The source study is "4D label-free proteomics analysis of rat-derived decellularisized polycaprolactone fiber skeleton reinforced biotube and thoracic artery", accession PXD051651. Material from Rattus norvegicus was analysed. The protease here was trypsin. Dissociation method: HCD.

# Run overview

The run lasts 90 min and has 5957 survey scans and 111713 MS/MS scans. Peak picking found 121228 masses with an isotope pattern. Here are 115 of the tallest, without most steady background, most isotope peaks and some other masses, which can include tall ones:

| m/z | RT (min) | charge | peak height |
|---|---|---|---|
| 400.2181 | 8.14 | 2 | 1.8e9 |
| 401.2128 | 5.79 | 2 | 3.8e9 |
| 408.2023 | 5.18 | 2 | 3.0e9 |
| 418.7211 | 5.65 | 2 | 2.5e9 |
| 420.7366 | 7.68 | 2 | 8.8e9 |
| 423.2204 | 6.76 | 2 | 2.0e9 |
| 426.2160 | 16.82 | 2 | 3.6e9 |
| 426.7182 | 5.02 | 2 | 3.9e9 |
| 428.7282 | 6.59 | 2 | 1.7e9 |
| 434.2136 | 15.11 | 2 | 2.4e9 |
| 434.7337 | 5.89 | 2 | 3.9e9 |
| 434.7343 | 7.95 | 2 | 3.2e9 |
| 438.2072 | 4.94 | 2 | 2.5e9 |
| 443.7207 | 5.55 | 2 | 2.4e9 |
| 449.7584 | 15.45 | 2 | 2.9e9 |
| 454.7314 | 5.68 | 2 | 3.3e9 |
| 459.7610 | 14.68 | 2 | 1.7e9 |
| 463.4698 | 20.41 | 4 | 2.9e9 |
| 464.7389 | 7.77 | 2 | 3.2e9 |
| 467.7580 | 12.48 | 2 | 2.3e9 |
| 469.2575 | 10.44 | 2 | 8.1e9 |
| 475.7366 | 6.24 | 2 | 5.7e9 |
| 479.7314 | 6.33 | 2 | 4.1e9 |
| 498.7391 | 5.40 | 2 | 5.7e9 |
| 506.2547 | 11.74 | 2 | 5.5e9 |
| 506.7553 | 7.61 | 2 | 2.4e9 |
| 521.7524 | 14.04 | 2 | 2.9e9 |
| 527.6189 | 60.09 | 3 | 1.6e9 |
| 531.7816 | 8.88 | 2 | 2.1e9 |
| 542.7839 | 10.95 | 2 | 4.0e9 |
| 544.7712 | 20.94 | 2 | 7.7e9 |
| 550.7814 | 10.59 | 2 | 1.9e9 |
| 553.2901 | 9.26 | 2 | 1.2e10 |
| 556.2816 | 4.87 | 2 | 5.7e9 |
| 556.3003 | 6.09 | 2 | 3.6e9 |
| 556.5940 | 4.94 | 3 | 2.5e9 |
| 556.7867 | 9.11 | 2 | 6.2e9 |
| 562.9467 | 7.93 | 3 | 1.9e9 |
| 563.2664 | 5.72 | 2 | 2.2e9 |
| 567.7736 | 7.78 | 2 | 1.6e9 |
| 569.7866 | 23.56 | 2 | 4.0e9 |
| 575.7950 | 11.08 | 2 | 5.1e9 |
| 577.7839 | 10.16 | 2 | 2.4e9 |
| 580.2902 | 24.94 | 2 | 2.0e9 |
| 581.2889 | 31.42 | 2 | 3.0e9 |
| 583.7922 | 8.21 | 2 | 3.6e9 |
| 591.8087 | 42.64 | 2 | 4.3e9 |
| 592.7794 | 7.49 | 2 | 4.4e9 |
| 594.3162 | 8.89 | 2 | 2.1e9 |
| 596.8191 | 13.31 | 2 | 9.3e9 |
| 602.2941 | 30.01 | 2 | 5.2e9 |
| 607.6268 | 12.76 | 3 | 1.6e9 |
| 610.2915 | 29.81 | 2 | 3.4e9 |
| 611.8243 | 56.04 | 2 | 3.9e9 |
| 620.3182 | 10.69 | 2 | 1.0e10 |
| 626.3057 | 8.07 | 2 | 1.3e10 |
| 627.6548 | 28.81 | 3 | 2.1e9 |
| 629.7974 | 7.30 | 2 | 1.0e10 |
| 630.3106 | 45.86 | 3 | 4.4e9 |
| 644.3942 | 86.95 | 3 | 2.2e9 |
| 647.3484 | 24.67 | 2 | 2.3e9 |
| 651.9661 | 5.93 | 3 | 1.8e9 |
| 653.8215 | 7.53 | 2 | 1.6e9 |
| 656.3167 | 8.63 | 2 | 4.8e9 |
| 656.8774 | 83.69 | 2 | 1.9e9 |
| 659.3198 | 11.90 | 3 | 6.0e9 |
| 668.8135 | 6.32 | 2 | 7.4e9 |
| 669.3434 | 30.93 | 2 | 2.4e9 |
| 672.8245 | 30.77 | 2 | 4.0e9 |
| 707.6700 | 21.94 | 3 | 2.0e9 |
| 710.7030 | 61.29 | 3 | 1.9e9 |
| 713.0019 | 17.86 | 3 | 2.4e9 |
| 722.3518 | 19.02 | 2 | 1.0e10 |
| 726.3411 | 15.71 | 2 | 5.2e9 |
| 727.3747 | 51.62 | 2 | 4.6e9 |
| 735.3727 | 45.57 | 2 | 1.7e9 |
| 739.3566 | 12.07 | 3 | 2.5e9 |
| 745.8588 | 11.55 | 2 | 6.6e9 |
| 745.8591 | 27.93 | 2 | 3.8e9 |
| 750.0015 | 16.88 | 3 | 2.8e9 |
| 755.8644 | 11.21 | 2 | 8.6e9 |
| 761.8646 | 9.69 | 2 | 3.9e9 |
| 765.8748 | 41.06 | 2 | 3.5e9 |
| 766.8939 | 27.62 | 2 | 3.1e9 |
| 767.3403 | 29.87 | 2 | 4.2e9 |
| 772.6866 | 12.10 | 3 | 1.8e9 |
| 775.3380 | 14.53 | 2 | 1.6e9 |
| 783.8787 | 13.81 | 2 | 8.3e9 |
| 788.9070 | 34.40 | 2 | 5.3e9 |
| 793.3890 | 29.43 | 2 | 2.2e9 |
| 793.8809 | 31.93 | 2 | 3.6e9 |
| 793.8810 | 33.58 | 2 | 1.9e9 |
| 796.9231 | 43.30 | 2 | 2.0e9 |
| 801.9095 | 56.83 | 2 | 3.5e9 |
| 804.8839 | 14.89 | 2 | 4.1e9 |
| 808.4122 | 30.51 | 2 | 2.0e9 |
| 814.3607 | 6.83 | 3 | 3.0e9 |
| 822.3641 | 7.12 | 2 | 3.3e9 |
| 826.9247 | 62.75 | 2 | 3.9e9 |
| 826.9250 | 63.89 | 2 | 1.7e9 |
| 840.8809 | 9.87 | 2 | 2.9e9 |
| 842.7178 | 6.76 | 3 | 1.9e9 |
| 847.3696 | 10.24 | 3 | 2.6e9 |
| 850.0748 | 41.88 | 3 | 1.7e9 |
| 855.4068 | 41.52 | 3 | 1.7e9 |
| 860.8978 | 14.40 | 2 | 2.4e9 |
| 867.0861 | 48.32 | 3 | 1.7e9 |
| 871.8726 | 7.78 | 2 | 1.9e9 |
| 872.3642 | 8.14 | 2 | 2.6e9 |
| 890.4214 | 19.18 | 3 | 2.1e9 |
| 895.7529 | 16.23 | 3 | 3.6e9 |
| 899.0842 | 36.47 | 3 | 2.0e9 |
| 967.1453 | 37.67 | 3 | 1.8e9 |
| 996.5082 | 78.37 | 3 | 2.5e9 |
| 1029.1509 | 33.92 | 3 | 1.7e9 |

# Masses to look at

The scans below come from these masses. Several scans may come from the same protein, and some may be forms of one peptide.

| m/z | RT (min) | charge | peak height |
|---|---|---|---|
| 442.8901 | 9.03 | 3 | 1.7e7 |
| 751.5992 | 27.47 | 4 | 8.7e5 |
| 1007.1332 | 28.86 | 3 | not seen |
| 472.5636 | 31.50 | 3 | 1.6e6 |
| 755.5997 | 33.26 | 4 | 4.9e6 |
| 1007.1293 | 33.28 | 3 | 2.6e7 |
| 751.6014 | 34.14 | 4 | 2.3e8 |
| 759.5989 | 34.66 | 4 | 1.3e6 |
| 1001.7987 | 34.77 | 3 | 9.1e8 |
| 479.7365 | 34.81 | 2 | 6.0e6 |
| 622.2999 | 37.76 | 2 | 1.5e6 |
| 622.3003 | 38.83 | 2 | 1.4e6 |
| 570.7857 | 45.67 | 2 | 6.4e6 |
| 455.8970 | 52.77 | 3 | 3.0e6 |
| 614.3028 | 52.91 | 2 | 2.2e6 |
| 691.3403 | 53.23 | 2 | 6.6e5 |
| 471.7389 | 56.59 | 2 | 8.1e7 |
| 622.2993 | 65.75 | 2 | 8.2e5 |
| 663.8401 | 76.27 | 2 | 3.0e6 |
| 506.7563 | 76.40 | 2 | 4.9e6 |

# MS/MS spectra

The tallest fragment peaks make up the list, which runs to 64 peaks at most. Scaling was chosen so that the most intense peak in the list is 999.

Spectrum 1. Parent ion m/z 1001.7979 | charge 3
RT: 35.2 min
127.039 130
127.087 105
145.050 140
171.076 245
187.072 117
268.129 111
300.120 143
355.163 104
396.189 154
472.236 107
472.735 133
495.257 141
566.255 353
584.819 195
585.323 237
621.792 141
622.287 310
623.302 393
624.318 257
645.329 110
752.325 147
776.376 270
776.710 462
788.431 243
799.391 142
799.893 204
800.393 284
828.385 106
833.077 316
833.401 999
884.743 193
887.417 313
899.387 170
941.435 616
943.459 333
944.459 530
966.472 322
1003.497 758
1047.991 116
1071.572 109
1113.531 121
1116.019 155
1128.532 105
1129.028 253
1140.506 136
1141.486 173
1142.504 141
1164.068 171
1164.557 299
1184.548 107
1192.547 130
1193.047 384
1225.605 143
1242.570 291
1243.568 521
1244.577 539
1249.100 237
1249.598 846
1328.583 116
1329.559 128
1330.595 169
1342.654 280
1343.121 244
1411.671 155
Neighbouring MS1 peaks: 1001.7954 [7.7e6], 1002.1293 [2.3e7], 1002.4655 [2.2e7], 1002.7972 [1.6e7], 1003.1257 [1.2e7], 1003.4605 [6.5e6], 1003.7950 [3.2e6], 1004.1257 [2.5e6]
Ion assignments:
127.087: a2
268.129: b3
396.189: b5
472.236: y10²⁺
495.257: b6
621.792: y13²⁺
623.302: b8
645.329: y7
943.459: y10
1242.570: y13
Best hit: GPP[Oxidation]GAVGAP[Oxidation]GPQGFQGPAGEP[Oxidation]GEP[Oxidation]GQTGPAGSR
Confidence: 25%
Lower-ranked matches: GP[Oxidation]PGAVGAP[Oxidation]GPQGFQGPAGEP[Oxidation]GEP[Oxidation]GQTGPAGSR 5%
The doubt is over which residue is modified.
Protein: Collagen alpha-2(I) chain (Col1a2, P02466), if the peptide is right

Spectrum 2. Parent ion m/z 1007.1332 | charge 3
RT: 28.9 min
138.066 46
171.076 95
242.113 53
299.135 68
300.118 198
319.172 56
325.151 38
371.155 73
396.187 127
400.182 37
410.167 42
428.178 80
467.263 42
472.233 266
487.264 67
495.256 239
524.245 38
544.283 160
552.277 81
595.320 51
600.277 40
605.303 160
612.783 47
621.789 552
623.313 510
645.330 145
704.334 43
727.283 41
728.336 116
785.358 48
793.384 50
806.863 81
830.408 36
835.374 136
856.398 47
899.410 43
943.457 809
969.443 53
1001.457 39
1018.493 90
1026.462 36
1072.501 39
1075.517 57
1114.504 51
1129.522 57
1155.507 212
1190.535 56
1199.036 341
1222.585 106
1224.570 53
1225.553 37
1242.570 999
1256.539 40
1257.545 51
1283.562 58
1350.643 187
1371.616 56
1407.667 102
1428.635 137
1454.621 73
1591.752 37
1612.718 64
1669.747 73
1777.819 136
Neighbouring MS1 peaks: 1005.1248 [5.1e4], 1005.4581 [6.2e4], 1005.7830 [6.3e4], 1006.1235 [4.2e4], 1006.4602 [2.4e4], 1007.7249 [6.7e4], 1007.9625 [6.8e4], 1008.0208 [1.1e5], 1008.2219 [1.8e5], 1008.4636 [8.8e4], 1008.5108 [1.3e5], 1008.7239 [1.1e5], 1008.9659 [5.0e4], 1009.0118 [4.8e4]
Ion assignments:
171.076: int(P[Oxidation]G)
242.113: int(P[Oxidation]GA)
299.135: int(QGP[Oxidation])
300.118: int(GEP[Oxidation])
319.172: y3
325.151: b4
371.155: int(P[Oxidation]AGE)
396.187: b5
400.182: int(P[Oxidation]GQT)
428.178: int(EP[Oxidation]GQ)
467.263: a6
472.233: y10²⁺
487.264: y5
495.256: b6
544.283: y6
552.277: b7
595.320: a8
600.277: int(P[Oxidation]GPQGF)
605.303: b8-H2O
612.783: y13-H2O²⁺
621.789: y13²⁺
623.313: b8
645.330: y7
793.384: b10
806.863: y17²⁺
830.408: y9
835.374: y18²⁺
899.410: y19²⁺
943.457: y10
1001.457: y21²⁺
1018.493: b12
1072.501: y11
1075.517: b13
1129.522: y12
1190.535: y25-NH3²⁺
1199.036: y25²⁺
1222.585: b14
1224.570: y13-H2O
1225.553: y13-NH3
1242.570: y13
1350.643: b15
1371.616: y14
1407.667: b16
1428.635: y15
1591.752: b18
1612.718: y17
1669.747: y18
1777.819: b20
Best hit: GPP[Oxidation]GAVGAP[Oxidation]GPQGFQGP[Oxidation]AGEP[Oxidation]GEP[Oxidation]GQTGPAGSR
Confidence: 50%
Lower-ranked matches: GP[Oxidation]PGAVGAP[Oxidation]GPQGFQGP[Oxidation]AGEP[Oxidation]GEP[Oxidation]GQTGPAGSR 25%
The doubt is over which residue is modified.
Protein: Collagen alpha-2(I) chain (Col1a2, P02466), if the peptide is right

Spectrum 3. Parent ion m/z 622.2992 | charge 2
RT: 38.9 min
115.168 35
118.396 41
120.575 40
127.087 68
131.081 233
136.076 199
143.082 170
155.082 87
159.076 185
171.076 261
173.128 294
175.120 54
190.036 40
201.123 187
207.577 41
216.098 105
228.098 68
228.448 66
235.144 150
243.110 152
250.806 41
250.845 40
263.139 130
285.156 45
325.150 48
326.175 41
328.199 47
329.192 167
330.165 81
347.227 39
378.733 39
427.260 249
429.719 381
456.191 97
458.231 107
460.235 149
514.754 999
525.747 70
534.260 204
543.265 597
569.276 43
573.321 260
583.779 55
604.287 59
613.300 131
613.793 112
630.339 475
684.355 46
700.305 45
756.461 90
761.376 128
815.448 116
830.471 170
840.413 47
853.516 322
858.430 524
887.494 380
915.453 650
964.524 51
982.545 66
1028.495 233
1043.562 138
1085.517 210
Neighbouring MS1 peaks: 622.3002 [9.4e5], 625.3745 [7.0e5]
Ion assignments:
127.087: int(GP-CO)
131.081: a2
143.082: int(GP[Oxidation]-CO)
155.082: int(GP)
159.076: b2
171.076: int(GP[Oxidation])
175.120: y1
216.098: b3
228.098: int(GP[Oxidation]G)
325.150: int(GP[Oxidation]GP)
329.192: y3
429.719: y8²⁺
456.191: int(P[Oxidation]GPMG)
458.231: y9²⁺
460.235: y4
514.754: y10²⁺
543.265: y11²⁺
569.276: int(P[Oxidation]GPMGL)
573.321: y5
613.300: precursor-H2O²⁺
613.793: precursor-NH3²⁺
630.339: y6
761.376: y7
858.430: y8
915.453: y9
1028.495: y10
1085.517: y11
Best hit: SAGP[Oxidation]GPMGLMGPR
Confidence: 99%
Protein: Collagen alpha-2(I) chain (Col1a2, P02466)

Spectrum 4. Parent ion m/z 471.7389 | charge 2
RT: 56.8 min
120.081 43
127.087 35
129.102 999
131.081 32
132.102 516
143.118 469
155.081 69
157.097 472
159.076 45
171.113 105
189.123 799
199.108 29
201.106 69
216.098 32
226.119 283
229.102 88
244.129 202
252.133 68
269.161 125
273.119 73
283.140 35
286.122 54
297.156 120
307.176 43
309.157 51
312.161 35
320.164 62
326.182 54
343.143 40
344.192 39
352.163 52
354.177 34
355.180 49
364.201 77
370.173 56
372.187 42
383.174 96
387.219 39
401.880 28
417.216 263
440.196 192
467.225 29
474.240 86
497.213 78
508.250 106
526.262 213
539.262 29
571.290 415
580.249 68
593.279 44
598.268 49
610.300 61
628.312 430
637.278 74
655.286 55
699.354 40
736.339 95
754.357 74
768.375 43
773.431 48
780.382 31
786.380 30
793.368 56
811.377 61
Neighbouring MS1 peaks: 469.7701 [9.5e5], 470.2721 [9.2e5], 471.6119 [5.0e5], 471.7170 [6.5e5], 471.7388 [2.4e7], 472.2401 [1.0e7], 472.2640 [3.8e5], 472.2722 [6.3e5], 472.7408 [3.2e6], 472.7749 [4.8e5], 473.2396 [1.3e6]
Ion assignments:
127.087: int(GP-CO)
129.102: a2
131.081: int(SA-CO)
132.102: y1
155.081: int(GP)
157.097: b2
159.076: int(SA)
171.113: y2-H2O
189.123: y2
201.106: int(PM-CO)
216.098: int(SAG)
226.119: b3-H2O
229.102: int(PM)
244.129: b3
252.133: int(PGP)
283.140: int(AGPG)
286.122: int(GPM)
297.156: b4-H2O
309.157: int(GPGP)
320.164: y3
343.143: int(GPMG)
344.192: a5
354.177: b5-H2O
372.187: b5
383.174: int(PGPM)
417.216: y4
440.196: int(PGPMG)
474.240: y5
508.250: b7-H2O
526.262: b7
571.290: y6
628.312: y7
699.354: y8
736.339: b9-H2O
754.357: b9
768.375: y9-H2O
786.380: y9
793.368: b10-H2O
811.377: b10
Best hit: GVSAGPGPMGL
Confidence: 99%
Protein: Collagen alpha-2(I) chain (Col1a2, P02466)

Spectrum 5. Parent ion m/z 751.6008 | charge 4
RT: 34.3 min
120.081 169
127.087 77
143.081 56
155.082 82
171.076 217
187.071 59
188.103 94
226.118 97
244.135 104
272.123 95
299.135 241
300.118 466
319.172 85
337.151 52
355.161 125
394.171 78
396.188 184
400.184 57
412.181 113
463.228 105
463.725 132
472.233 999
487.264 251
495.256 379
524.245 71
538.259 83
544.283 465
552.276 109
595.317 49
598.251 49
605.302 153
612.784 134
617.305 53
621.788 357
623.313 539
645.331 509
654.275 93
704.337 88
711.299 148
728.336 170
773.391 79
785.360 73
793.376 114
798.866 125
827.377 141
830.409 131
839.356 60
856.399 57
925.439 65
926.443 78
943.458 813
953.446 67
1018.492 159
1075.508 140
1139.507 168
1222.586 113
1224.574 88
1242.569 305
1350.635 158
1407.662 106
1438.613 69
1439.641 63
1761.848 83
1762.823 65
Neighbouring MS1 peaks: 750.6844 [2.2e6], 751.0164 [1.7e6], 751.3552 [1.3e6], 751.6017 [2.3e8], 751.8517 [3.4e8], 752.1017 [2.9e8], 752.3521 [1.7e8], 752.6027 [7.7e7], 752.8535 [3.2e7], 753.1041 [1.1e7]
Ion assignments:
120.081: imm. F
127.087: a2
143.081: int(P[Oxidation]G-CO)
155.082: b2
171.076: int(P[Oxidation]G)
187.071: int(GE)
226.118: int(PQ)
244.135: y5²⁺
299.135: int(P[Oxidation]GQ)
300.118: int(GEP[Oxidation])
319.172: y3
355.161: int(PAGE)
396.188: b5
400.184: int(P[Oxidation]GQT)
463.228: y10-H2O²⁺
463.725: y10-NH3²⁺
472.233: y10²⁺
487.264: y5
495.256: b6
544.283: y6
552.276: b7
595.317: a8
605.302: b8-H2O
612.784: y13-H2O²⁺
621.788: y13²⁺
623.313: b8
645.331: y7
773.391: y8
793.376: b10
798.866: y17²⁺
827.377: y18²⁺
830.409: y9
925.439: y10-H2O
943.458: y10
1018.492: b12
1075.508: b13
1222.586: b14
1242.569: y13
1350.635: b15
1407.662: b16
Best hit: GPP[Oxidation]GAVGAP[Oxidation]GPQGFQGPAGEP[Oxidation]GEP[Oxidation]GQTGPAGSR
Confidence: 65%
Lower-ranked matches: GP[Oxidation]PGAVGAP[Oxidation]GPQGFQGPAGEP[Oxidation]GEP[Oxidation]GQTGPAGSR 10%
The doubt is over which residue is modified.
Protein: Collagen alpha-2(I) chain (Col1a2, P02466), if the peptide is right

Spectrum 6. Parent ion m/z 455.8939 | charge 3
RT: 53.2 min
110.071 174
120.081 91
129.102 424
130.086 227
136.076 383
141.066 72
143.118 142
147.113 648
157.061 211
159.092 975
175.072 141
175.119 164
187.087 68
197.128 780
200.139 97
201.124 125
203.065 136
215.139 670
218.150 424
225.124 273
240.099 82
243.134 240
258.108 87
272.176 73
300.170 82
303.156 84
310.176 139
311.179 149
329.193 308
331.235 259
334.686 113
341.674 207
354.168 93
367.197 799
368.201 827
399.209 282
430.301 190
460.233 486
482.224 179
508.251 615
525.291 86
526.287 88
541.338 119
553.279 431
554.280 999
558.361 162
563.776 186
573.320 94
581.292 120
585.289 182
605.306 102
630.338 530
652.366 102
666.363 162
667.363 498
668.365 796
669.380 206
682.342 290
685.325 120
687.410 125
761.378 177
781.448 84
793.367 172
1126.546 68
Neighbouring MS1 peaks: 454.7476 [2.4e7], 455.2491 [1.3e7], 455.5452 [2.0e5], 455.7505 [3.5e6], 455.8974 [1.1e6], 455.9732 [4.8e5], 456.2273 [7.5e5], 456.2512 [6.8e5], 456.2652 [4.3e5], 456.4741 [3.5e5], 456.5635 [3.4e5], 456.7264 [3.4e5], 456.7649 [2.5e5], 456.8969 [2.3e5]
Compared with scan 3, the neutral mass is about 122.08 Da heavier. Recurring here: scan 3's y1, y3, y4, y5, y6 and y7.
Ion assignments:
129.102: a2
175.119: y1
329.193: y3
460.233: y4
508.251: b7
573.320: y5
605.306: b8
630.338: y6
761.378: y7
793.367: b10
Best hit: GVS[Dehydrated]AGPGPMGLMGPR
Confidence: 75%
Protein: Collagen alpha-2(I) chain (Col1a2, P02466), if the peptide is right

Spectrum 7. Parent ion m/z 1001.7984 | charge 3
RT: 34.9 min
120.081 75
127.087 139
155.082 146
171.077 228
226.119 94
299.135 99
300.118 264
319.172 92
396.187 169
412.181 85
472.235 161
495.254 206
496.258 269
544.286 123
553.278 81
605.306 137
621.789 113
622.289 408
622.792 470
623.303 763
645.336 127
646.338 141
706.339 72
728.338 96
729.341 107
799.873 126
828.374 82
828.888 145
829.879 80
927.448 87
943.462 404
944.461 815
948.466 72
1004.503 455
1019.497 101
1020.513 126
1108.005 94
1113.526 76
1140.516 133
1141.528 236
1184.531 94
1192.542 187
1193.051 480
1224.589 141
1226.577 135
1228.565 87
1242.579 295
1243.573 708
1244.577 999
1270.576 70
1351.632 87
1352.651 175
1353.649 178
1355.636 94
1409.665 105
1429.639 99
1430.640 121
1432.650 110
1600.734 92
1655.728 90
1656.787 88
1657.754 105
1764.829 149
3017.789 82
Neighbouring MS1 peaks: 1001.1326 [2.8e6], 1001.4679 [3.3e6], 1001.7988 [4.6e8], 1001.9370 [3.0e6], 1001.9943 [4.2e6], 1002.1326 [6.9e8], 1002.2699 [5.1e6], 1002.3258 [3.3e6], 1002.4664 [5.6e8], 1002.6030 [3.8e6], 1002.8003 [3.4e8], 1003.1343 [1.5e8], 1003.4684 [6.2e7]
Ion assignments:
120.081: imm. F
127.087: a2
155.082: b2
226.119: int(GPA)
299.135: int(P[Oxidation]GQ)
300.118: int(GEP[Oxidation])
319.172: y3
396.187: b5
472.235: y10²⁺
495.254: b6
544.286: y6
605.306: b8-H2O
621.789: y13²⁺
623.303: b8
645.336: y7
943.462: y10
1226.577: y26²⁺
1242.579: y13
Best hit: GPP[Oxidation]GAVGAP[Oxidation]GPQGFQGPAGEP[Oxidation]GEP[Oxidation]GQTGPAGSR
Confidence: 30%
Protein: Collagen alpha-2(I) chain (Col1a2, P02466), if the peptide is right

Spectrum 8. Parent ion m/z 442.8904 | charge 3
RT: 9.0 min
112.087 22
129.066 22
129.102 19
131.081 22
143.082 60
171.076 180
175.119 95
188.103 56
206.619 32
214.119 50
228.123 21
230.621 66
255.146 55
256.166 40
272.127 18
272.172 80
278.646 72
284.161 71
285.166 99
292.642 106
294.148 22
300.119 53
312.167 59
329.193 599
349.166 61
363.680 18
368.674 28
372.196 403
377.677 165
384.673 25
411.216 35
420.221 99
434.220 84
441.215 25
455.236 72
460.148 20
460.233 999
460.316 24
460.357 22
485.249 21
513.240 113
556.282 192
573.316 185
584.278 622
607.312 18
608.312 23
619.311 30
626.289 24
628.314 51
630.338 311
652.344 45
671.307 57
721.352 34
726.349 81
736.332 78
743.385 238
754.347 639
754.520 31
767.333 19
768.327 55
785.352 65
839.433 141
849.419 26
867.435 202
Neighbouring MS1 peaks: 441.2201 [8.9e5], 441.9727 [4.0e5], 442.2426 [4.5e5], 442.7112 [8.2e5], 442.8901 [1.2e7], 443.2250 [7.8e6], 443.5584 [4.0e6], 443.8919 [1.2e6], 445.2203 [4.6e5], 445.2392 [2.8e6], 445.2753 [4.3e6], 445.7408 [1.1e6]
Compared with scan 3, the neutral mass is about 83.07 Da heavier. Recurring here: scan 3's y1, y3, y4, y5 and y6.
Ion assignments:
112.087: imm. R-NH3
129.066: int(AG)
175.119: y1
230.621: y4²⁺
255.146: y2-NH3
272.172: y2
278.646: y5-NH3²⁺
312.167: y3-NH3
329.193: y3
460.233: y4
573.316: y5
630.338: y6
754.347: b9
867.435: b10
Best hit: VSAGPGPMGLMGPR
Confidence: 85%
Protein: Collagen alpha-2(I) chain (Col1a2, P02466)

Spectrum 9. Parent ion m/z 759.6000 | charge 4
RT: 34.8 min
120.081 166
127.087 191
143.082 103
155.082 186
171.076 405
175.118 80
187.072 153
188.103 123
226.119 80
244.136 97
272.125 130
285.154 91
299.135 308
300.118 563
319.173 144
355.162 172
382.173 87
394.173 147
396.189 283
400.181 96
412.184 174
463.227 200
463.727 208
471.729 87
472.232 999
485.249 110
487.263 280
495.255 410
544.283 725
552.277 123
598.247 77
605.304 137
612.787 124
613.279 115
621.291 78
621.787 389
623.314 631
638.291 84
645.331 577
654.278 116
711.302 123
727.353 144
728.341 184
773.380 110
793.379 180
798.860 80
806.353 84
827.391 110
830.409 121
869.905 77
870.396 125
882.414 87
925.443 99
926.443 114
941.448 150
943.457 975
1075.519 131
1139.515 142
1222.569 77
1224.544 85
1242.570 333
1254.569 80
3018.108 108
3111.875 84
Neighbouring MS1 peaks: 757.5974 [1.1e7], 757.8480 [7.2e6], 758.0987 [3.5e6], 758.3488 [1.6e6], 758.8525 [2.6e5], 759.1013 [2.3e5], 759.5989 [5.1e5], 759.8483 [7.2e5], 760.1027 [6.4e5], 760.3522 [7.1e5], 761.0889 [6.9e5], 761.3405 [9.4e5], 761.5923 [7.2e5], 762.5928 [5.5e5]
Ion assignments:
120.081: imm. F
127.087: a2
143.082: int(P[Oxidation]G-CO)
155.082: b2
171.076: int(P[Oxidation]G)
175.118: y1
187.072: int(GE)
226.119: int(GPA)
244.136: y5²⁺
285.154: int(GAVG)
299.135: int(GP[Oxidation]Q)
300.118: int(GEP[Oxidation])
319.173: y3
355.162: int(AP[Oxidation]GP[Oxidation])
396.189: b5
400.181: int(P[Oxidation]GQT)
412.184: int(P[Oxidation]GP[Oxidation]Q)
463.227: y10-H2O²⁺
463.727: y10-H2O²⁺ M+1
472.232: y10²⁺
487.263: y5
495.255: b6
544.283: y6
552.277: b7
598.247: int(P[Oxidation]GEP[Oxidation]GQ)
605.304: b8-H2O
612.787: y13-H2O²⁺
613.279: y13-NH3²⁺
621.787: y13²⁺
623.314: b8
645.331: y7
793.379: b10
830.409: y9
925.443: y10-H2O
926.443: y10-H2O M+1
943.457: y10
1242.570: y13
Best hit: GPP[Oxidation]GAVGAP[Oxidation]GP[Oxidation]QGFQGP[Oxidation]AGEP[Oxidation]GEP[Oxidation]GQTGPAGSR
Confidence: 35%
Protein: Collagen alpha-2(I) chain (Col1a2, P02466), if the peptide is right

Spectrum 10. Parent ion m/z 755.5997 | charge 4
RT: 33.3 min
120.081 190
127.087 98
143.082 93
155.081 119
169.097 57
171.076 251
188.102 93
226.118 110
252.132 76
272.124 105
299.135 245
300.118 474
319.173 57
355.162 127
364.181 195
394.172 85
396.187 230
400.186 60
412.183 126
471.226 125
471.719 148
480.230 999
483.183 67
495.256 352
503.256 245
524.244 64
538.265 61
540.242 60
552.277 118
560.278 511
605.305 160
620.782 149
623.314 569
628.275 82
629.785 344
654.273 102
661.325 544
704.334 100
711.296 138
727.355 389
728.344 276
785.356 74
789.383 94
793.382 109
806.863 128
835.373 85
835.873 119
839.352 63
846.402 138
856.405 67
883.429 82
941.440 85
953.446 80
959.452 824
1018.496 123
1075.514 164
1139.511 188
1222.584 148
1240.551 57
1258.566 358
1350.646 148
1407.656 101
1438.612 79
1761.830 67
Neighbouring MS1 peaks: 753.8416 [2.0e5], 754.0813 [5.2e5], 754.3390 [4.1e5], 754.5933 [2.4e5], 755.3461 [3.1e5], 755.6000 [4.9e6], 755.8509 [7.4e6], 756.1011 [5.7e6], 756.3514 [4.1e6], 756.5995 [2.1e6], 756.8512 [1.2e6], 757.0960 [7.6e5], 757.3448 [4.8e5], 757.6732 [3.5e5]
Ion assignments:
120.081: imm. F
127.087: a2
143.082: int(P[Oxidation]G-CO)
155.081: b2
169.097: int(PA)
171.076: int(P[Oxidation]G)
226.118: int(PQ)
252.132: y5²⁺
272.124: int(TGP[Oxidation])
299.135: int(P[Oxidation]GQ)
300.118: int(GEP[Oxidation])
319.173: y3
355.162: int(PAGE)
396.187: b5
471.226: y10-H2O²⁺
471.719: y10-NH3²⁺
480.230: y10²⁺
495.256: b6
503.256: y5
552.277: b7
560.278: y6
605.305: b8-H2O
620.782: y13-H2O²⁺
623.314: b8
629.785: y13²⁺
661.325: y7
789.383: y8
793.382: b10
806.863: y17²⁺
835.373: y18²⁺
835.873: y18²⁺ M+1
846.402: y9
941.440: y10-H2O
959.452: y10
1018.496: b12
1075.514: b13
1222.584: b14
1240.551: y13-H2O
1258.566: y13
1350.646: b15
1407.656: b16
1761.830: b20
Best hit: GPP[Oxidation]GAVGAP[Oxidation]GPQGFQGPAGEP[Oxidation]GEP[Oxidation]GQTGP[Oxidation]AGSR
Confidence: 65%
Lower-ranked matches: GP[Oxidation]PGAVGAP[Oxidation]GPQGFQGPAGEP[Oxidation]GEP[Oxidation]GQTGP[Oxidation]AGSR 5%
The doubt is over which residue is modified.
Protein: Collagen alpha-2(I) chain (Col1a2, P02466), if the peptide is right

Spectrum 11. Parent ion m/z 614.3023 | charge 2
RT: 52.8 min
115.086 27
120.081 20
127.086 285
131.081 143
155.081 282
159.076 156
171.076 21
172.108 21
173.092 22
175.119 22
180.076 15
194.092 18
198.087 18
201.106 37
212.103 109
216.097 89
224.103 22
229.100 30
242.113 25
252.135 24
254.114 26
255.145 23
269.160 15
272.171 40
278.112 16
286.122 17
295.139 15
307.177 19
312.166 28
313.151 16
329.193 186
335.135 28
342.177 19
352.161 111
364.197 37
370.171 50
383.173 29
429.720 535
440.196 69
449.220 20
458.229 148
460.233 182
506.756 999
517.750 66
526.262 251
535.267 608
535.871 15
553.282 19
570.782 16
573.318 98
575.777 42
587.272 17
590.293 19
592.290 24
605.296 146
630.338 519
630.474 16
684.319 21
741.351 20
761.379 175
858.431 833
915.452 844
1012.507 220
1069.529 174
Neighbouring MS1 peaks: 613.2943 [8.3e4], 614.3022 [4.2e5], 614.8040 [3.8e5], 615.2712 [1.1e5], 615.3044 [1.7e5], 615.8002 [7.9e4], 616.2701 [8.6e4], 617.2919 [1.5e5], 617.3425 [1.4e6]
Compared with scan 3, the neutral mass is about 15.99 Da lighter. The peaks in common include that scan's y4, y5, y6, y7, y8, y8²⁺, y9 and y9²⁺. Moved by the same mass, divided by the ion's charge: scan 3's y10 to 1012.507, y10²⁺ to 506.756, y11 to 1069.529, y11²⁺ to 535.267.
Ion assignments:
127.086: int(GP-CO)
131.081: a2
155.081: int(GP)
159.076: b2
175.119: y1
198.087: b3-H2O
201.106: int(PM-CO)
212.103: int(GPG)
216.097: b3
229.100: int(PM)
252.135: int(PGP)
255.145: y2-NH3
272.171: y2
286.122: int(GPM)
295.139: b4-H2O
312.166: y3-NH3
313.151: b4
329.193: y3
342.177: a5
352.161: b5-H2O
370.171: b5
383.173: int(PGPM)
429.720: y8²⁺
440.196: int(PGPMG)
458.229: y9²⁺
460.233: y4
506.756: y10²⁺
535.267: y11²⁺
553.282: int(PGPMGL)
570.782: y12²⁺
573.318: y5
605.296: precursor-H2O²⁺
630.338: y6
761.379: y7
858.431: y8
915.452: y9
1012.507: y10
1069.529: y11
Best hit: SAGPGPMGLMGPR
Confidence: 99%
Protein: Collagen alpha-2(I) chain (Col1a2, P02466)

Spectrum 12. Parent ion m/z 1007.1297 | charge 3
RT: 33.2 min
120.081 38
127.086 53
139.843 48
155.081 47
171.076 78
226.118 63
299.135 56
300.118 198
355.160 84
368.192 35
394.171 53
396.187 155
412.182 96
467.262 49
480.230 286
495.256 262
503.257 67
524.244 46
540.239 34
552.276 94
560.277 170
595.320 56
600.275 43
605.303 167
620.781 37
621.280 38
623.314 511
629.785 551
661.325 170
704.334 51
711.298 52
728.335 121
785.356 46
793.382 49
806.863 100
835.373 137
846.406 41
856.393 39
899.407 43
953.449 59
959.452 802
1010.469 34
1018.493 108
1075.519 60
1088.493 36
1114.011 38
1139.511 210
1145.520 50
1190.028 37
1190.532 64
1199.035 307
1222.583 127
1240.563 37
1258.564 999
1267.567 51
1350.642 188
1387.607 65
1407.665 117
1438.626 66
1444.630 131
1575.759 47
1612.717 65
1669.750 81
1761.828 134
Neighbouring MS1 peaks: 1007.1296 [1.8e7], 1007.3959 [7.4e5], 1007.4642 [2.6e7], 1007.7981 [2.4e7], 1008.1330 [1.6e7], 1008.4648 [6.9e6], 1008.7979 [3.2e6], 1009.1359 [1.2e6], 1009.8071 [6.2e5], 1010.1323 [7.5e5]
Ion assignments:
120.081: imm. F
127.086: a2
155.081: b2
171.076: int(P[Oxidation]G)
226.118: int(PQ)
299.135: int(P[Oxidation]GQ)
300.118: int(GEP[Oxidation])
355.160: int(PAGE)
368.192: a5
396.187: b5
467.262: a6
480.230: y10²⁺
495.256: b6
503.257: y5
552.276: b7
560.277: y6
595.320: a8
600.275: int(P[Oxidation]GPQGF)
605.303: b8-H2O
620.781: y13-H2O²⁺
621.280: y13-H2O²⁺ M+1
623.314: b8
629.785: y13²⁺
661.325: y7
793.382: b10
806.863: y17²⁺
835.373: y18²⁺
846.406: y9
899.407: y19²⁺
959.452: y10
1018.493: b12
1075.519: b13
1088.493: y11
1114.011: y23²⁺
1145.520: y12
1190.028: y25-H2O²⁺
1190.532: y25-NH3²⁺
1199.035: y25²⁺
1222.583: b14
1240.563: y13-H2O
1258.564: y13
1350.642: b15
1387.607: y14
1407.665: b16
1444.630: y15
1575.759: b18
1612.717: y17
1669.750: y18
1761.828: b20
Best hit: GPP[Oxidation]GAVGAP[Oxidation]GPQGFQGPAGEP[Oxidation]GEP[Oxidation]GQTGP[Oxidation]AGSR
Confidence: 70%
Protein: Collagen alpha-2(I) chain (Col1a2, P02466), if the peptide is right

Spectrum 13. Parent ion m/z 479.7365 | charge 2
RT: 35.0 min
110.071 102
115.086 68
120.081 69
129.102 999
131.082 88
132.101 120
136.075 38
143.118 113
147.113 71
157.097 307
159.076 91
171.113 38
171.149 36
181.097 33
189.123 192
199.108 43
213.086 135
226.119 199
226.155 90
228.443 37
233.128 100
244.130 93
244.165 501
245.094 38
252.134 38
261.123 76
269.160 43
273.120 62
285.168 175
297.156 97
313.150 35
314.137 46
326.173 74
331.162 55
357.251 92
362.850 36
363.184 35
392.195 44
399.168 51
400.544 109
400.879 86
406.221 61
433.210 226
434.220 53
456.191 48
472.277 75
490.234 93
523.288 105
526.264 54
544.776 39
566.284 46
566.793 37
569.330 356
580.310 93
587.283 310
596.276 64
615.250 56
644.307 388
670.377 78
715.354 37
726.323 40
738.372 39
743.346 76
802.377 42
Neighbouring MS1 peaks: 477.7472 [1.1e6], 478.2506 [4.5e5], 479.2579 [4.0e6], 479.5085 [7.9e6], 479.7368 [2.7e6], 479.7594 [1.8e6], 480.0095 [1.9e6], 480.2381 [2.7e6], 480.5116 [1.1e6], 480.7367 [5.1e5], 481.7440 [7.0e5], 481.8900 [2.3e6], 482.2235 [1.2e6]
Relative to scan 4, the neutral mass is about 16.00 Da heavier. Shared peaks include scan 4's b2, b3, b7, y1 and y2. Moved by the same mass: scan 4's y4 to 433.210, y5 to 490.234, y6 to 587.283, y7 to 644.307, y8 to 715.354.
Ion assignments:
129.102: a2
131.082: int(SA-CO)
132.101: y1
157.097: b2
159.076: int(SA)
171.113: y2-H2O
189.123: y2
226.119: b3-H2O
244.130: b3
245.094: int(PM[Oxidation])
252.134: int(PGP)
297.156: b4-H2O
313.150: int(SAGP)
399.168: int(PGPM[Oxidation])
433.210: y4
456.191: int(PGPM[Oxidation]G)
490.234: y5
523.288: y6-CH4SO
526.264: b7
580.310: y7-CH4SO
587.283: y6
644.307: y7
715.354: y8
802.377: y9
Best hit: GVSAGPGPM[Oxidation]GL
Confidence: 65%
Lower-ranked matches: GVSAGPGP[Oxidation]MGL 30%
The doubt is over which residue is modified.
Protein: Collagen alpha-2(I) chain (Col1a2, P02466)

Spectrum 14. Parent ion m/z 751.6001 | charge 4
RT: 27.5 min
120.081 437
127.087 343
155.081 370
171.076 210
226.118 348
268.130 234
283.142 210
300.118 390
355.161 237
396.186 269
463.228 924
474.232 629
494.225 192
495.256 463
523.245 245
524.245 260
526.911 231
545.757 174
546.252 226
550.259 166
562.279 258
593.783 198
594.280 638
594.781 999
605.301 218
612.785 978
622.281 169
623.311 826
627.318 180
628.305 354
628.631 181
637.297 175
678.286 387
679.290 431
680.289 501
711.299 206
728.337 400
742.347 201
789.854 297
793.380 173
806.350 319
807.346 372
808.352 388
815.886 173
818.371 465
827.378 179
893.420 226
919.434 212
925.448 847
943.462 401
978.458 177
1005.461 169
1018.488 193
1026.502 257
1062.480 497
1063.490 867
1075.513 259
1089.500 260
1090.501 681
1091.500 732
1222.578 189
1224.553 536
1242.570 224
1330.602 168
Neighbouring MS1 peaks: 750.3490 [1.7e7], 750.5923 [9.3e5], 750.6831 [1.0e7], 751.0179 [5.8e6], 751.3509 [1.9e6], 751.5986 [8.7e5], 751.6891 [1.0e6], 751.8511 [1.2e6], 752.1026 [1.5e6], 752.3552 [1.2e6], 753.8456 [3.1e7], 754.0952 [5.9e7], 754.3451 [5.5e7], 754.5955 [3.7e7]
Ion assignments:
120.081: imm. F
127.087: a2
155.081: b2
171.076: int(P[Oxidation]G)
226.118: int(PQ)
268.130: b3
283.142: int(GPQ)
300.118: int(GEP[Oxidation])
355.161: int(PAGE)
396.186: b5
463.228: y10-H2O²⁺
495.256: b6
605.301: b8-H2O
612.785: y13-H2O²⁺
623.311: b8
627.318: y7-H2O
628.305: y7-NH3
789.854: y17-H2O²⁺
793.380: b10
818.371: y18-H2O²⁺
827.378: y18²⁺
925.448: y10-H2O
943.462: y10
1018.488: b12
1075.513: b13
1222.578: b14
1224.553: y13-H2O
1242.570: y13
Best hit: GPP[Oxidation]GAVGAP[Oxidation]GPQGFQGPAGEP[Oxidation]GEP[Oxidation]GQTGPAGSR
Confidence: 35%
Protein: Collagen alpha-2(I) chain (Col1a2, P02466), if the peptide is right

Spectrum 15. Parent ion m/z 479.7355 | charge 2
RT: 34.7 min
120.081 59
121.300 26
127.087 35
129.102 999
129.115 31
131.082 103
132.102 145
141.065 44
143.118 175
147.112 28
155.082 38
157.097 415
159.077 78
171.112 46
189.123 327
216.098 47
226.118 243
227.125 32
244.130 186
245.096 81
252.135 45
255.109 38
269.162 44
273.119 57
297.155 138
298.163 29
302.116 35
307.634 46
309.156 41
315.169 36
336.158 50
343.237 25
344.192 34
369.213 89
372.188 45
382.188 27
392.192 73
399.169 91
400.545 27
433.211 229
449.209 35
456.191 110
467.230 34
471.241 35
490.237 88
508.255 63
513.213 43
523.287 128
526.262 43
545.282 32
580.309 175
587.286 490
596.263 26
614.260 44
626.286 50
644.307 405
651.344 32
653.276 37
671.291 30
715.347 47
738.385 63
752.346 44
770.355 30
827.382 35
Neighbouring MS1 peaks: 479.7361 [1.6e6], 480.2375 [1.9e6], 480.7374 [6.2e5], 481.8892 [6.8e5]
Relative to scan 4, the neutral mass is about 15.99 Da heavier. The peaks in common include that scan's b2, b3, b5, b7, y1 and y2. Shifted by that mass: that scan's b9 to 770.355, y3 to 336.158, y4 to 433.211, y5 to 490.237, y6 to 587.286.
Ion assignments:
127.087: int(GP-CO)
129.102: a2
131.082: int(SA-CO)
132.102: y1
141.065: int(SA-H2O)
155.082: int(GP)
157.097: b2
159.077: int(SA)
171.112: y2-H2O
189.123: y2
216.098: int(SAG)
226.118: b3-H2O
244.130: b3
245.096: int(PM[Oxidation])
252.135: int(PGP)
297.155: b4-H2O
302.116: int(GPM[Oxidation])
309.156: int(GPGP)
315.169: b4
336.158: y3
344.192: a5
369.213: y4-CH4SO
372.188: b5
399.169: int(PGPM[Oxidation])
433.211: y4
456.191: int(PGPM[Oxidation]G)
490.237: y5
508.255: b7-H2O
523.287: y6-CH4SO
526.262: b7
580.309: y7-CH4SO
587.286: y6
644.307: y7
651.344: y8-CH4SO
715.347: y8
752.346: b9-H2O
770.355: b9
Best hit: GVSAGPGPM[Oxidation]GL
Confidence: 85%
Lower-ranked matches: GVSAGPGP[Oxidation]MGL 10%
The doubt is over which residue is modified.
Protein: Collagen alpha-2(I) chain (Col1a2, P02466)

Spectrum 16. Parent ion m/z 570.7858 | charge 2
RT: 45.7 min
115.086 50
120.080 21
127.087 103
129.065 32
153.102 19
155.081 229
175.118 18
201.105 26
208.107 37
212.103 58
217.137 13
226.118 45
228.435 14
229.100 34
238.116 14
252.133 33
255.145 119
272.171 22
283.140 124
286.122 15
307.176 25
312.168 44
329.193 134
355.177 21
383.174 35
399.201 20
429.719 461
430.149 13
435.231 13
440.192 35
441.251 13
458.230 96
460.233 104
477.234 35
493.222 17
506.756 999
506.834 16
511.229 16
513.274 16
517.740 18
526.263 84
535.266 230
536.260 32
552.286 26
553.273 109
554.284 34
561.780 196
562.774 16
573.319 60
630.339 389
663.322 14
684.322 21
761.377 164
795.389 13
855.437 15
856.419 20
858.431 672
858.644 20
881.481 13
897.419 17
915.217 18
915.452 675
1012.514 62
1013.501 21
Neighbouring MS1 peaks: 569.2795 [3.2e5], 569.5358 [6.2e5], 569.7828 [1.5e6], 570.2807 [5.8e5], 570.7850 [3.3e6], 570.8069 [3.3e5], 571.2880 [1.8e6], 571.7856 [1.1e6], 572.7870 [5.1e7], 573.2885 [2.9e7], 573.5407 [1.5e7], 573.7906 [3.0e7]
Compared with scan 11, the neutral mass is about 87.03 Da lighter. The peaks in common include scan 11's y7, y8, y8²⁺, y9, y9²⁺, y10, y10²⁺ and y11²⁺. Moved by the same mass: scan 11's b3 to 129.065 (b2 here), b4 to 226.118 (b3 here), b5 to 283.140 (b4 here).
Ion assignments:
127.087: int(GP-CO)
129.065: b2
155.081: int(GP)
175.118: y1
201.105: int(PM-CO)
208.107: b3-H2O
212.103: int(GPG)
226.118: b3
229.100: int(PM)
252.133: int(PGP)
255.145: y2-NH3
272.171: y2
283.140: b4
286.122: int(GPM)
312.168: y3-NH3
329.193: y3
383.174: int(PGPM)
429.719: y8²⁺
440.192: int(PGPMG)
458.230: y9²⁺
460.233: y4
493.222: b6-H2O
506.756: y10²⁺
511.229: b6
535.266: y11²⁺
561.780: precursor-H2O²⁺
573.319: y5
630.339: y6
663.322: b8-H2O
761.377: y7
858.431: y8
915.452: y9
1012.514: y10
Best hit: AGPGPMGLMGPR
Confidence: 99%
Protein: Collagen alpha-2(I) chain (Col1a2, P02466)

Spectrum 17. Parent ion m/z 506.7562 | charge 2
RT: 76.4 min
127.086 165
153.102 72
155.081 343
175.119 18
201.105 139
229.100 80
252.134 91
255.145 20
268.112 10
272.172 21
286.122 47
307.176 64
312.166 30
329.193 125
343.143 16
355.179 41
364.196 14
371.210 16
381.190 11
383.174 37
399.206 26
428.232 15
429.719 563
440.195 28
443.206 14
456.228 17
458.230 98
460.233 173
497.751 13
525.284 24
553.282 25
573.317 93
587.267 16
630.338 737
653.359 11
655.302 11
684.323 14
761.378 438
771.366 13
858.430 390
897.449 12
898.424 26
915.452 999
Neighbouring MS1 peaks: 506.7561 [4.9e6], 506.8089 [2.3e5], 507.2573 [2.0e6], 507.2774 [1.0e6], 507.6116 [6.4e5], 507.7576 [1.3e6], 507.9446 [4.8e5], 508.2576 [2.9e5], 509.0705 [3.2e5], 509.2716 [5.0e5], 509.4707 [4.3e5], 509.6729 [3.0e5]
Compared with scan 16, the neutral mass is about 128.06 Da lighter. The peaks in common include that scan's y4, y5, y6, y7, y8, y8²⁺, y9 and y9²⁺. Shifted by that mass: scan 16's b4 to 155.081 (b2 here), b6 to 383.174 (b4 here).
Ion assignments:
127.086: a2
155.081: b2
175.119: y1
201.105: int(PM-CO)
229.100: int(PM)
252.134: b3
255.145: y2-NH3
272.172: y2
286.122: int(GPM)
312.166: y3-NH3
329.193: y3
343.143: int(GPMG)
355.179: a4
381.190: y7²⁺
383.174: b4
399.206: int(PMGL)
429.719: y8²⁺
440.195: b5
443.206: y4-NH3
458.230: y9²⁺
460.233: y4
497.751: precursor-H2O²⁺
525.284: a6
553.282: b6
573.317: y5
587.267: int(PMGLMG)
630.338: y6
684.323: b7
761.378: y7
858.430: y8
898.424: y9-NH3
915.452: y9
Best hit: PGPMGLMGPR
Confidence: 99%
Protein: Collagen alpha-2(I) chain (Col1a2, P02466)

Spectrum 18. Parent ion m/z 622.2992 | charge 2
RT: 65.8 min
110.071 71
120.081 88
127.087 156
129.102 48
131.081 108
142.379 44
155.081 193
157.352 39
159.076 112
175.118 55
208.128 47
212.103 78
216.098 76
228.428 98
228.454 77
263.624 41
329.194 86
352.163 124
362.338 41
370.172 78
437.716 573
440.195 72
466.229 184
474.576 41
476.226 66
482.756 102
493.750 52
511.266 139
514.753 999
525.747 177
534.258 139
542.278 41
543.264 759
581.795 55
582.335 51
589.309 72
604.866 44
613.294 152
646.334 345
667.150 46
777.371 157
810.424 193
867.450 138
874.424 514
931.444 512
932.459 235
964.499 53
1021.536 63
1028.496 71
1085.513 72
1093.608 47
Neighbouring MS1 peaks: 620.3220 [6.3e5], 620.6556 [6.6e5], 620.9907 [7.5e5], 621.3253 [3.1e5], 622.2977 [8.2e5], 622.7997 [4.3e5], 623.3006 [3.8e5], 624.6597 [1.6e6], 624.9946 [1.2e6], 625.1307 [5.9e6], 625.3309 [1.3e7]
Same precursor as scan 3, but 27 min later. A modification may sit on another residue here, which would move the fragments between the two sites. Shared peaks include scan 3's b2, b3, y1, y3, y10, y10²⁺, y11 and y11²⁺.
Ion assignments:
127.087: int(GP-CO)
131.081: a2
155.081: int(GP)
159.076: b2
175.118: y1
212.103: int(GPG)
216.098: b3
329.194: y3
352.163: b5-H2O
370.172: b5
437.716: y8²⁺
440.195: int(PGPMG)
466.229: y9²⁺
476.226: y4
482.756: y10-CH4SO²⁺
511.266: y11-CH4SO²⁺
514.753: y10²⁺
543.264: y11²⁺
582.335: y6-CH4SO
589.309: y5
613.294: precursor-H2O²⁺
646.334: y6
777.371: y7
810.424: y8-CH4SO
867.450: y9-CH4SO
874.424: y8
931.444: y9
964.499: y10-CH4SO
1028.496: y10
1085.513: y11
Best hit: SAGPGPMGLM[Oxidation]GPR
Confidence: 95%
Protein: Collagen alpha-2(I) chain (Col1a2, P02466)

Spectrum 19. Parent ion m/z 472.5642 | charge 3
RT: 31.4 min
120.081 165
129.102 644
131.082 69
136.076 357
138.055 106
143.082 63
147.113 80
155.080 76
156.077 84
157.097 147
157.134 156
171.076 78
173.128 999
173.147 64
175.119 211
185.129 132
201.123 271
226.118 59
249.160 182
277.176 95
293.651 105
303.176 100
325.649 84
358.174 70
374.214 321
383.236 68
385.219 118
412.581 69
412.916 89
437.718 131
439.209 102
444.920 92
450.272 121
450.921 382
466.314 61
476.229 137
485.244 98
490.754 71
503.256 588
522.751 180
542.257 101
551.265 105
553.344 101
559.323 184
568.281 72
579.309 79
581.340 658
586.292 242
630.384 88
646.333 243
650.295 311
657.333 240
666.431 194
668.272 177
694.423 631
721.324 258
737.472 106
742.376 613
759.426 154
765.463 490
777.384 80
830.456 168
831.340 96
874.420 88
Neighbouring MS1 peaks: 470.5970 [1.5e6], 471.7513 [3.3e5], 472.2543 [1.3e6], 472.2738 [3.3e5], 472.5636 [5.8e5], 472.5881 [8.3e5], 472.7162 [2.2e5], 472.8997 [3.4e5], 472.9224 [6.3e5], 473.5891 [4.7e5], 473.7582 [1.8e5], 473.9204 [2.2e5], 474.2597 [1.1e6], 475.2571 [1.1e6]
Against scan 18, this peptide measures about 172.09 Da heavier. Recurring here: scan 18's y1, y4, y6, y7, y8 and y8²⁺. Shifted by that mass: that scan's b5 to 542.257 (b7 here).
Ion assignments:
129.102: a2
157.097: b2
175.119: y1
226.118: b3-H2O
437.718: y8²⁺
476.229: y4
485.244: b6
490.754: y10-CH4SO²⁺
522.751: y10²⁺
542.257: b7
551.265: y11²⁺
646.333: y6
777.384: y7
874.420: y8
Best hit: GVSAGP[Oxidation]GPMGLM[Oxidation]GPR
Confidence: 70%
Lower-ranked matches: GVSAGP[Oxidation]GPMGLMGP[Oxidation]R 20%
The doubt is over which residue is modified.
Protein: Collagen alpha-2(I) chain (Col1a2, P02466)

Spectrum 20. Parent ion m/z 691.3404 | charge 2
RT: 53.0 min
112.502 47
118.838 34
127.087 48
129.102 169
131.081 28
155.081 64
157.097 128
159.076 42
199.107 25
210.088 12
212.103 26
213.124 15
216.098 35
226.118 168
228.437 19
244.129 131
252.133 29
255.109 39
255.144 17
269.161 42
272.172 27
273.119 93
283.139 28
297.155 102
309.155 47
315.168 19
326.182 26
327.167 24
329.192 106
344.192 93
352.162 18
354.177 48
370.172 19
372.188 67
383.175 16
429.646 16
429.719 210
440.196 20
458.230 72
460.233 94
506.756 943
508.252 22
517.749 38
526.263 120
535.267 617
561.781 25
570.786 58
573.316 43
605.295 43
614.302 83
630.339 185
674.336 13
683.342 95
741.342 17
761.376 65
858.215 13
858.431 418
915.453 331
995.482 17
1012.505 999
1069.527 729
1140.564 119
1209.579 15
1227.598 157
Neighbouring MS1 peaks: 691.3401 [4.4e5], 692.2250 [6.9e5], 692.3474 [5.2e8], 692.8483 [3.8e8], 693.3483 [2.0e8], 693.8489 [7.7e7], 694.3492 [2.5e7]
Ion assignments: no assignments
Best hit: unidentified

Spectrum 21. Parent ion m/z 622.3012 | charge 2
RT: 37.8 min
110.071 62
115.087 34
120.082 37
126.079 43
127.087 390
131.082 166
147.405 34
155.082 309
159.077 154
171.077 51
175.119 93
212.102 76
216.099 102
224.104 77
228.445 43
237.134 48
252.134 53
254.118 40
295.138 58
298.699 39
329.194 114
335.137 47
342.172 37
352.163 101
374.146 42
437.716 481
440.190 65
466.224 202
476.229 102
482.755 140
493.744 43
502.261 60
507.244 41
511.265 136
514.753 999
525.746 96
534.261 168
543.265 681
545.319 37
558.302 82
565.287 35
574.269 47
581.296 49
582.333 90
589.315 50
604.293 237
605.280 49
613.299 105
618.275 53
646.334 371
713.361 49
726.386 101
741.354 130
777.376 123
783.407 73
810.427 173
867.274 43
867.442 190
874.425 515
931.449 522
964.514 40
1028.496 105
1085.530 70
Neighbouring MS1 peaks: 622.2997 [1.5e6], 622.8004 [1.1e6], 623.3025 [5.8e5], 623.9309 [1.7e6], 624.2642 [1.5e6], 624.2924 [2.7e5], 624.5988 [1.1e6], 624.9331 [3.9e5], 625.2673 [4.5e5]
Same precursor as scan 3. A modification may sit on another residue here, which would move the fragments between the two sites. Shared peaks include scan 3's b2, b3, y1, y3, y10, y10²⁺, y11 and y11²⁺.
Ion assignments:
127.087: int(GP-CO)
131.082: a2
155.082: int(GP)
159.077: b2
175.119: y1
212.102: int(GPG)
216.099: b3
252.134: int(PGP)
295.138: b4-H2O
329.194: y3
352.163: b5-H2O
437.716: y8²⁺
466.224: y9²⁺
476.229: y4
482.755: y10-CH4SO²⁺
511.265: y11-CH4SO²⁺
514.753: y10²⁺
543.265: y11²⁺
582.333: y6-CH4SO
589.315: y5
613.299: precursor-H2O²⁺
646.334: y6
777.376: y7
810.427: y8-CH4SO
874.425: y8
931.449: y9
1028.496: y10
1085.530: y11
Best hit: SAGPGPMGLM[Oxidation]GPR
Confidence: 98%
Protein: Collagen alpha-2(I) chain (Col1a2, P02466)

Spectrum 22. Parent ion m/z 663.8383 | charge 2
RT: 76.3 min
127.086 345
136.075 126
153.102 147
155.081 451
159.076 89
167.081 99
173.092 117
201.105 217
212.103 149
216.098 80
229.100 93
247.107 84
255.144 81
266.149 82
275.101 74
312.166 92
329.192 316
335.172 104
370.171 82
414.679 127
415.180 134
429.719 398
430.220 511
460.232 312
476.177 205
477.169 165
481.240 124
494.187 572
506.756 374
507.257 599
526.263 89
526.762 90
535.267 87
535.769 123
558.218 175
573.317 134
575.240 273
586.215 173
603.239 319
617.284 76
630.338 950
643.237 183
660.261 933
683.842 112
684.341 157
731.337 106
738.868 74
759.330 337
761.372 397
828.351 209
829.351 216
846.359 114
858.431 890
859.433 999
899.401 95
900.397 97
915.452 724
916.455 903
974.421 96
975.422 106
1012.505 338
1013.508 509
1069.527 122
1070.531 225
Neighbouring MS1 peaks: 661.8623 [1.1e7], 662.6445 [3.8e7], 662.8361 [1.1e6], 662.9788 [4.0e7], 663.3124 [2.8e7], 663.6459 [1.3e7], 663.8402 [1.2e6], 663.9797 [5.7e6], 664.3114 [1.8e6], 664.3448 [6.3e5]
The same neutral mass as scan 8, in a different charge state, but 67 min later. Shared peaks include that scan's y3, y4, y5 and y6.
Ion assignments:
212.103: int(GPG)
216.098: int(SAG)
255.144: y2-NH3
312.166: y3-NH3
329.192: y3
429.719: y8²⁺
460.232: y4
506.756: y10²⁺
535.267: y11²⁺
573.317: y5
630.338: y6
761.372: y7
858.431: y8
915.452: y9
1012.505: y10
1069.527: y11
Best hit: VSAGPGPMGLMGPR
Confidence: 99%
Protein: Collagen alpha-2(I) chain (Col1a2, P02466)

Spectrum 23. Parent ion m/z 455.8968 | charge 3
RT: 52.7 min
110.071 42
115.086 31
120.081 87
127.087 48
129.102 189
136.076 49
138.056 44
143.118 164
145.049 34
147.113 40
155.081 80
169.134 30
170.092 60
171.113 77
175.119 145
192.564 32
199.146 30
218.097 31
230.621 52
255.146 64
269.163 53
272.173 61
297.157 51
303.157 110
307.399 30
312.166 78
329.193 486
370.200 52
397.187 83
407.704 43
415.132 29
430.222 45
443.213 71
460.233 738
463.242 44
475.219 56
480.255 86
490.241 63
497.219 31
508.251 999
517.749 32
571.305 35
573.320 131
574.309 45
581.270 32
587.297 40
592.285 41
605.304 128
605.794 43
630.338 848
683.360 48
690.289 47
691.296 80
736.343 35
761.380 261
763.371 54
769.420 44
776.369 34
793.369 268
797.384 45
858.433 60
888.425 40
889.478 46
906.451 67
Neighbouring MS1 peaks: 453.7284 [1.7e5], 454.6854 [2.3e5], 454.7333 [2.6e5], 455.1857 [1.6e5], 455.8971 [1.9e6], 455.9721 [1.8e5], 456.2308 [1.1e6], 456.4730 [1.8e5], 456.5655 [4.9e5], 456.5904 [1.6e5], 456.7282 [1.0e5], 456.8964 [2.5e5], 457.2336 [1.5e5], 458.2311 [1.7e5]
Against scan 22, the neutral mass is about 39.01 Da heavier. Recurring here: scan 22's y3, y4, y5, y6, y7 and y8.
Ion assignments:
127.087: int(GP-CO)
129.102: a2
143.118: int(GL-CO)
155.081: int(GP)
171.113: int(GL)
175.119: y1
230.621: y4²⁺
255.146: y2-NH3
269.163: a4
272.173: y2
297.157: b4
312.166: y3-NH3
329.193: y3
443.213: y4-NH3
460.233: y4
480.255: a7
490.241: b7-H2O
508.251: b7
573.320: y5
587.297: b8-H2O
605.304: b8
630.338: y6
736.343: b9
761.380: y7
793.369: b10
858.433: y8
906.451: b11
Best hit: GVS[Dehydrated]AGPGPMGLMGPR
Confidence: 80%
Protein: Collagen alpha-2(I) chain (Col1a2, P02466), if the peptide is right

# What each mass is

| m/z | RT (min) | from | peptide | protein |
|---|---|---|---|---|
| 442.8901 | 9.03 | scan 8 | VSAGPGPMGLMGPR | Col1a2 |
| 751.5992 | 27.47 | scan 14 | GPP[Oxidation]GAVGAP[Oxidation]GPQGFQGPAGEP[Oxidation]GEP[Oxidation]GQTGPAGSR (only a guess) | Col1a2, if the peptide is right |
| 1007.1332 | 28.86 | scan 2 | GPP[Oxidation]GAVGAP[Oxidation]GPQGFQGP[Oxidation]AGEP[Oxidation]GEP[Oxidation]GQTGPAGSR (uncertain) | Col1a2, if the peptide is right |
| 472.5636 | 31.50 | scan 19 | GVSAGP[Oxidation]GPMGLM[Oxidation]GPR (site uncertain) | Col1a2 |
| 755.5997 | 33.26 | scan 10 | GPP[Oxidation]GAVGAP[Oxidation]GPQGFQGPAGEP[Oxidation]GEP[Oxidation]GQTGP[Oxidation]AGSR (uncertain) | Col1a2, if the peptide is right |
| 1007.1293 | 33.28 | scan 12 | GPP[Oxidation]GAVGAP[Oxidation]GPQGFQGPAGEP[Oxidation]GEP[Oxidation]GQTGP[Oxidation]AGSR (uncertain) | Col1a2, if the peptide is right |
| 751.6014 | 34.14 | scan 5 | GPP[Oxidation]GAVGAP[Oxidation]GPQGFQGPAGEP[Oxidation]GEP[Oxidation]GQTGPAGSR (uncertain) | Col1a2, if the peptide is right |
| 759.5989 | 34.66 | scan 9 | GPP[Oxidation]GAVGAP[Oxidation]GP[Oxidation]QGFQGP[Oxidation]AGEP[Oxidation]GEP[Oxidation]GQTGPAGSR (only a guess) | Col1a2, if the peptide is right |
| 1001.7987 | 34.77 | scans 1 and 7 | GPP[Oxidation]GAVGAP[Oxidation]GPQGFQGPAGEP[Oxidation]GEP[Oxidation]GQTGPAGSR (only a guess) | Col1a2, if the peptide is right |
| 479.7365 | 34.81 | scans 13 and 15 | GVSAGPGPM[Oxidation]GL (site uncertain) | Col1a2 |
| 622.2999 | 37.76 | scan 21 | SAGPGPMGLM[Oxidation]GPR | Col1a2 |
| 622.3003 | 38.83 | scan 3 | SAGP[Oxidation]GPMGLMGPR | Col1a2 |
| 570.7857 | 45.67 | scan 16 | AGPGPMGLMGPR | Col1a2 |
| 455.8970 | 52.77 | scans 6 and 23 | GVS[Dehydrated]AGPGPMGLMGPR (uncertain) | Col1a2, if the peptide is right |
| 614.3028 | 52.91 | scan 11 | SAGPGPMGLMGPR | Col1a2 |
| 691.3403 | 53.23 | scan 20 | unlabelled | - |
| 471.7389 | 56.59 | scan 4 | GVSAGPGPMGL | Col1a2 |
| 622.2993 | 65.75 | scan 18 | SAGPGPMGLM[Oxidation]GPR | Col1a2 |
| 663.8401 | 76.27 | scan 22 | VSAGPGPMGLMGPR | Col1a2 |
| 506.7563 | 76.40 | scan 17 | PGPMGLMGPR | Col1a2 |

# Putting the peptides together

- Scans 3, 4, 8, 11, 13, 15, 16, 17, 18, 19, 21 and 22: 6 peptides of Collagen alpha-2(I) chain (Col1a2, P02466). These scans cover residues 91-105 of its 1372 residues. Scans 1, 2, 5, 6, 7, 9, 10, 12, 14 and 23 may belong here too.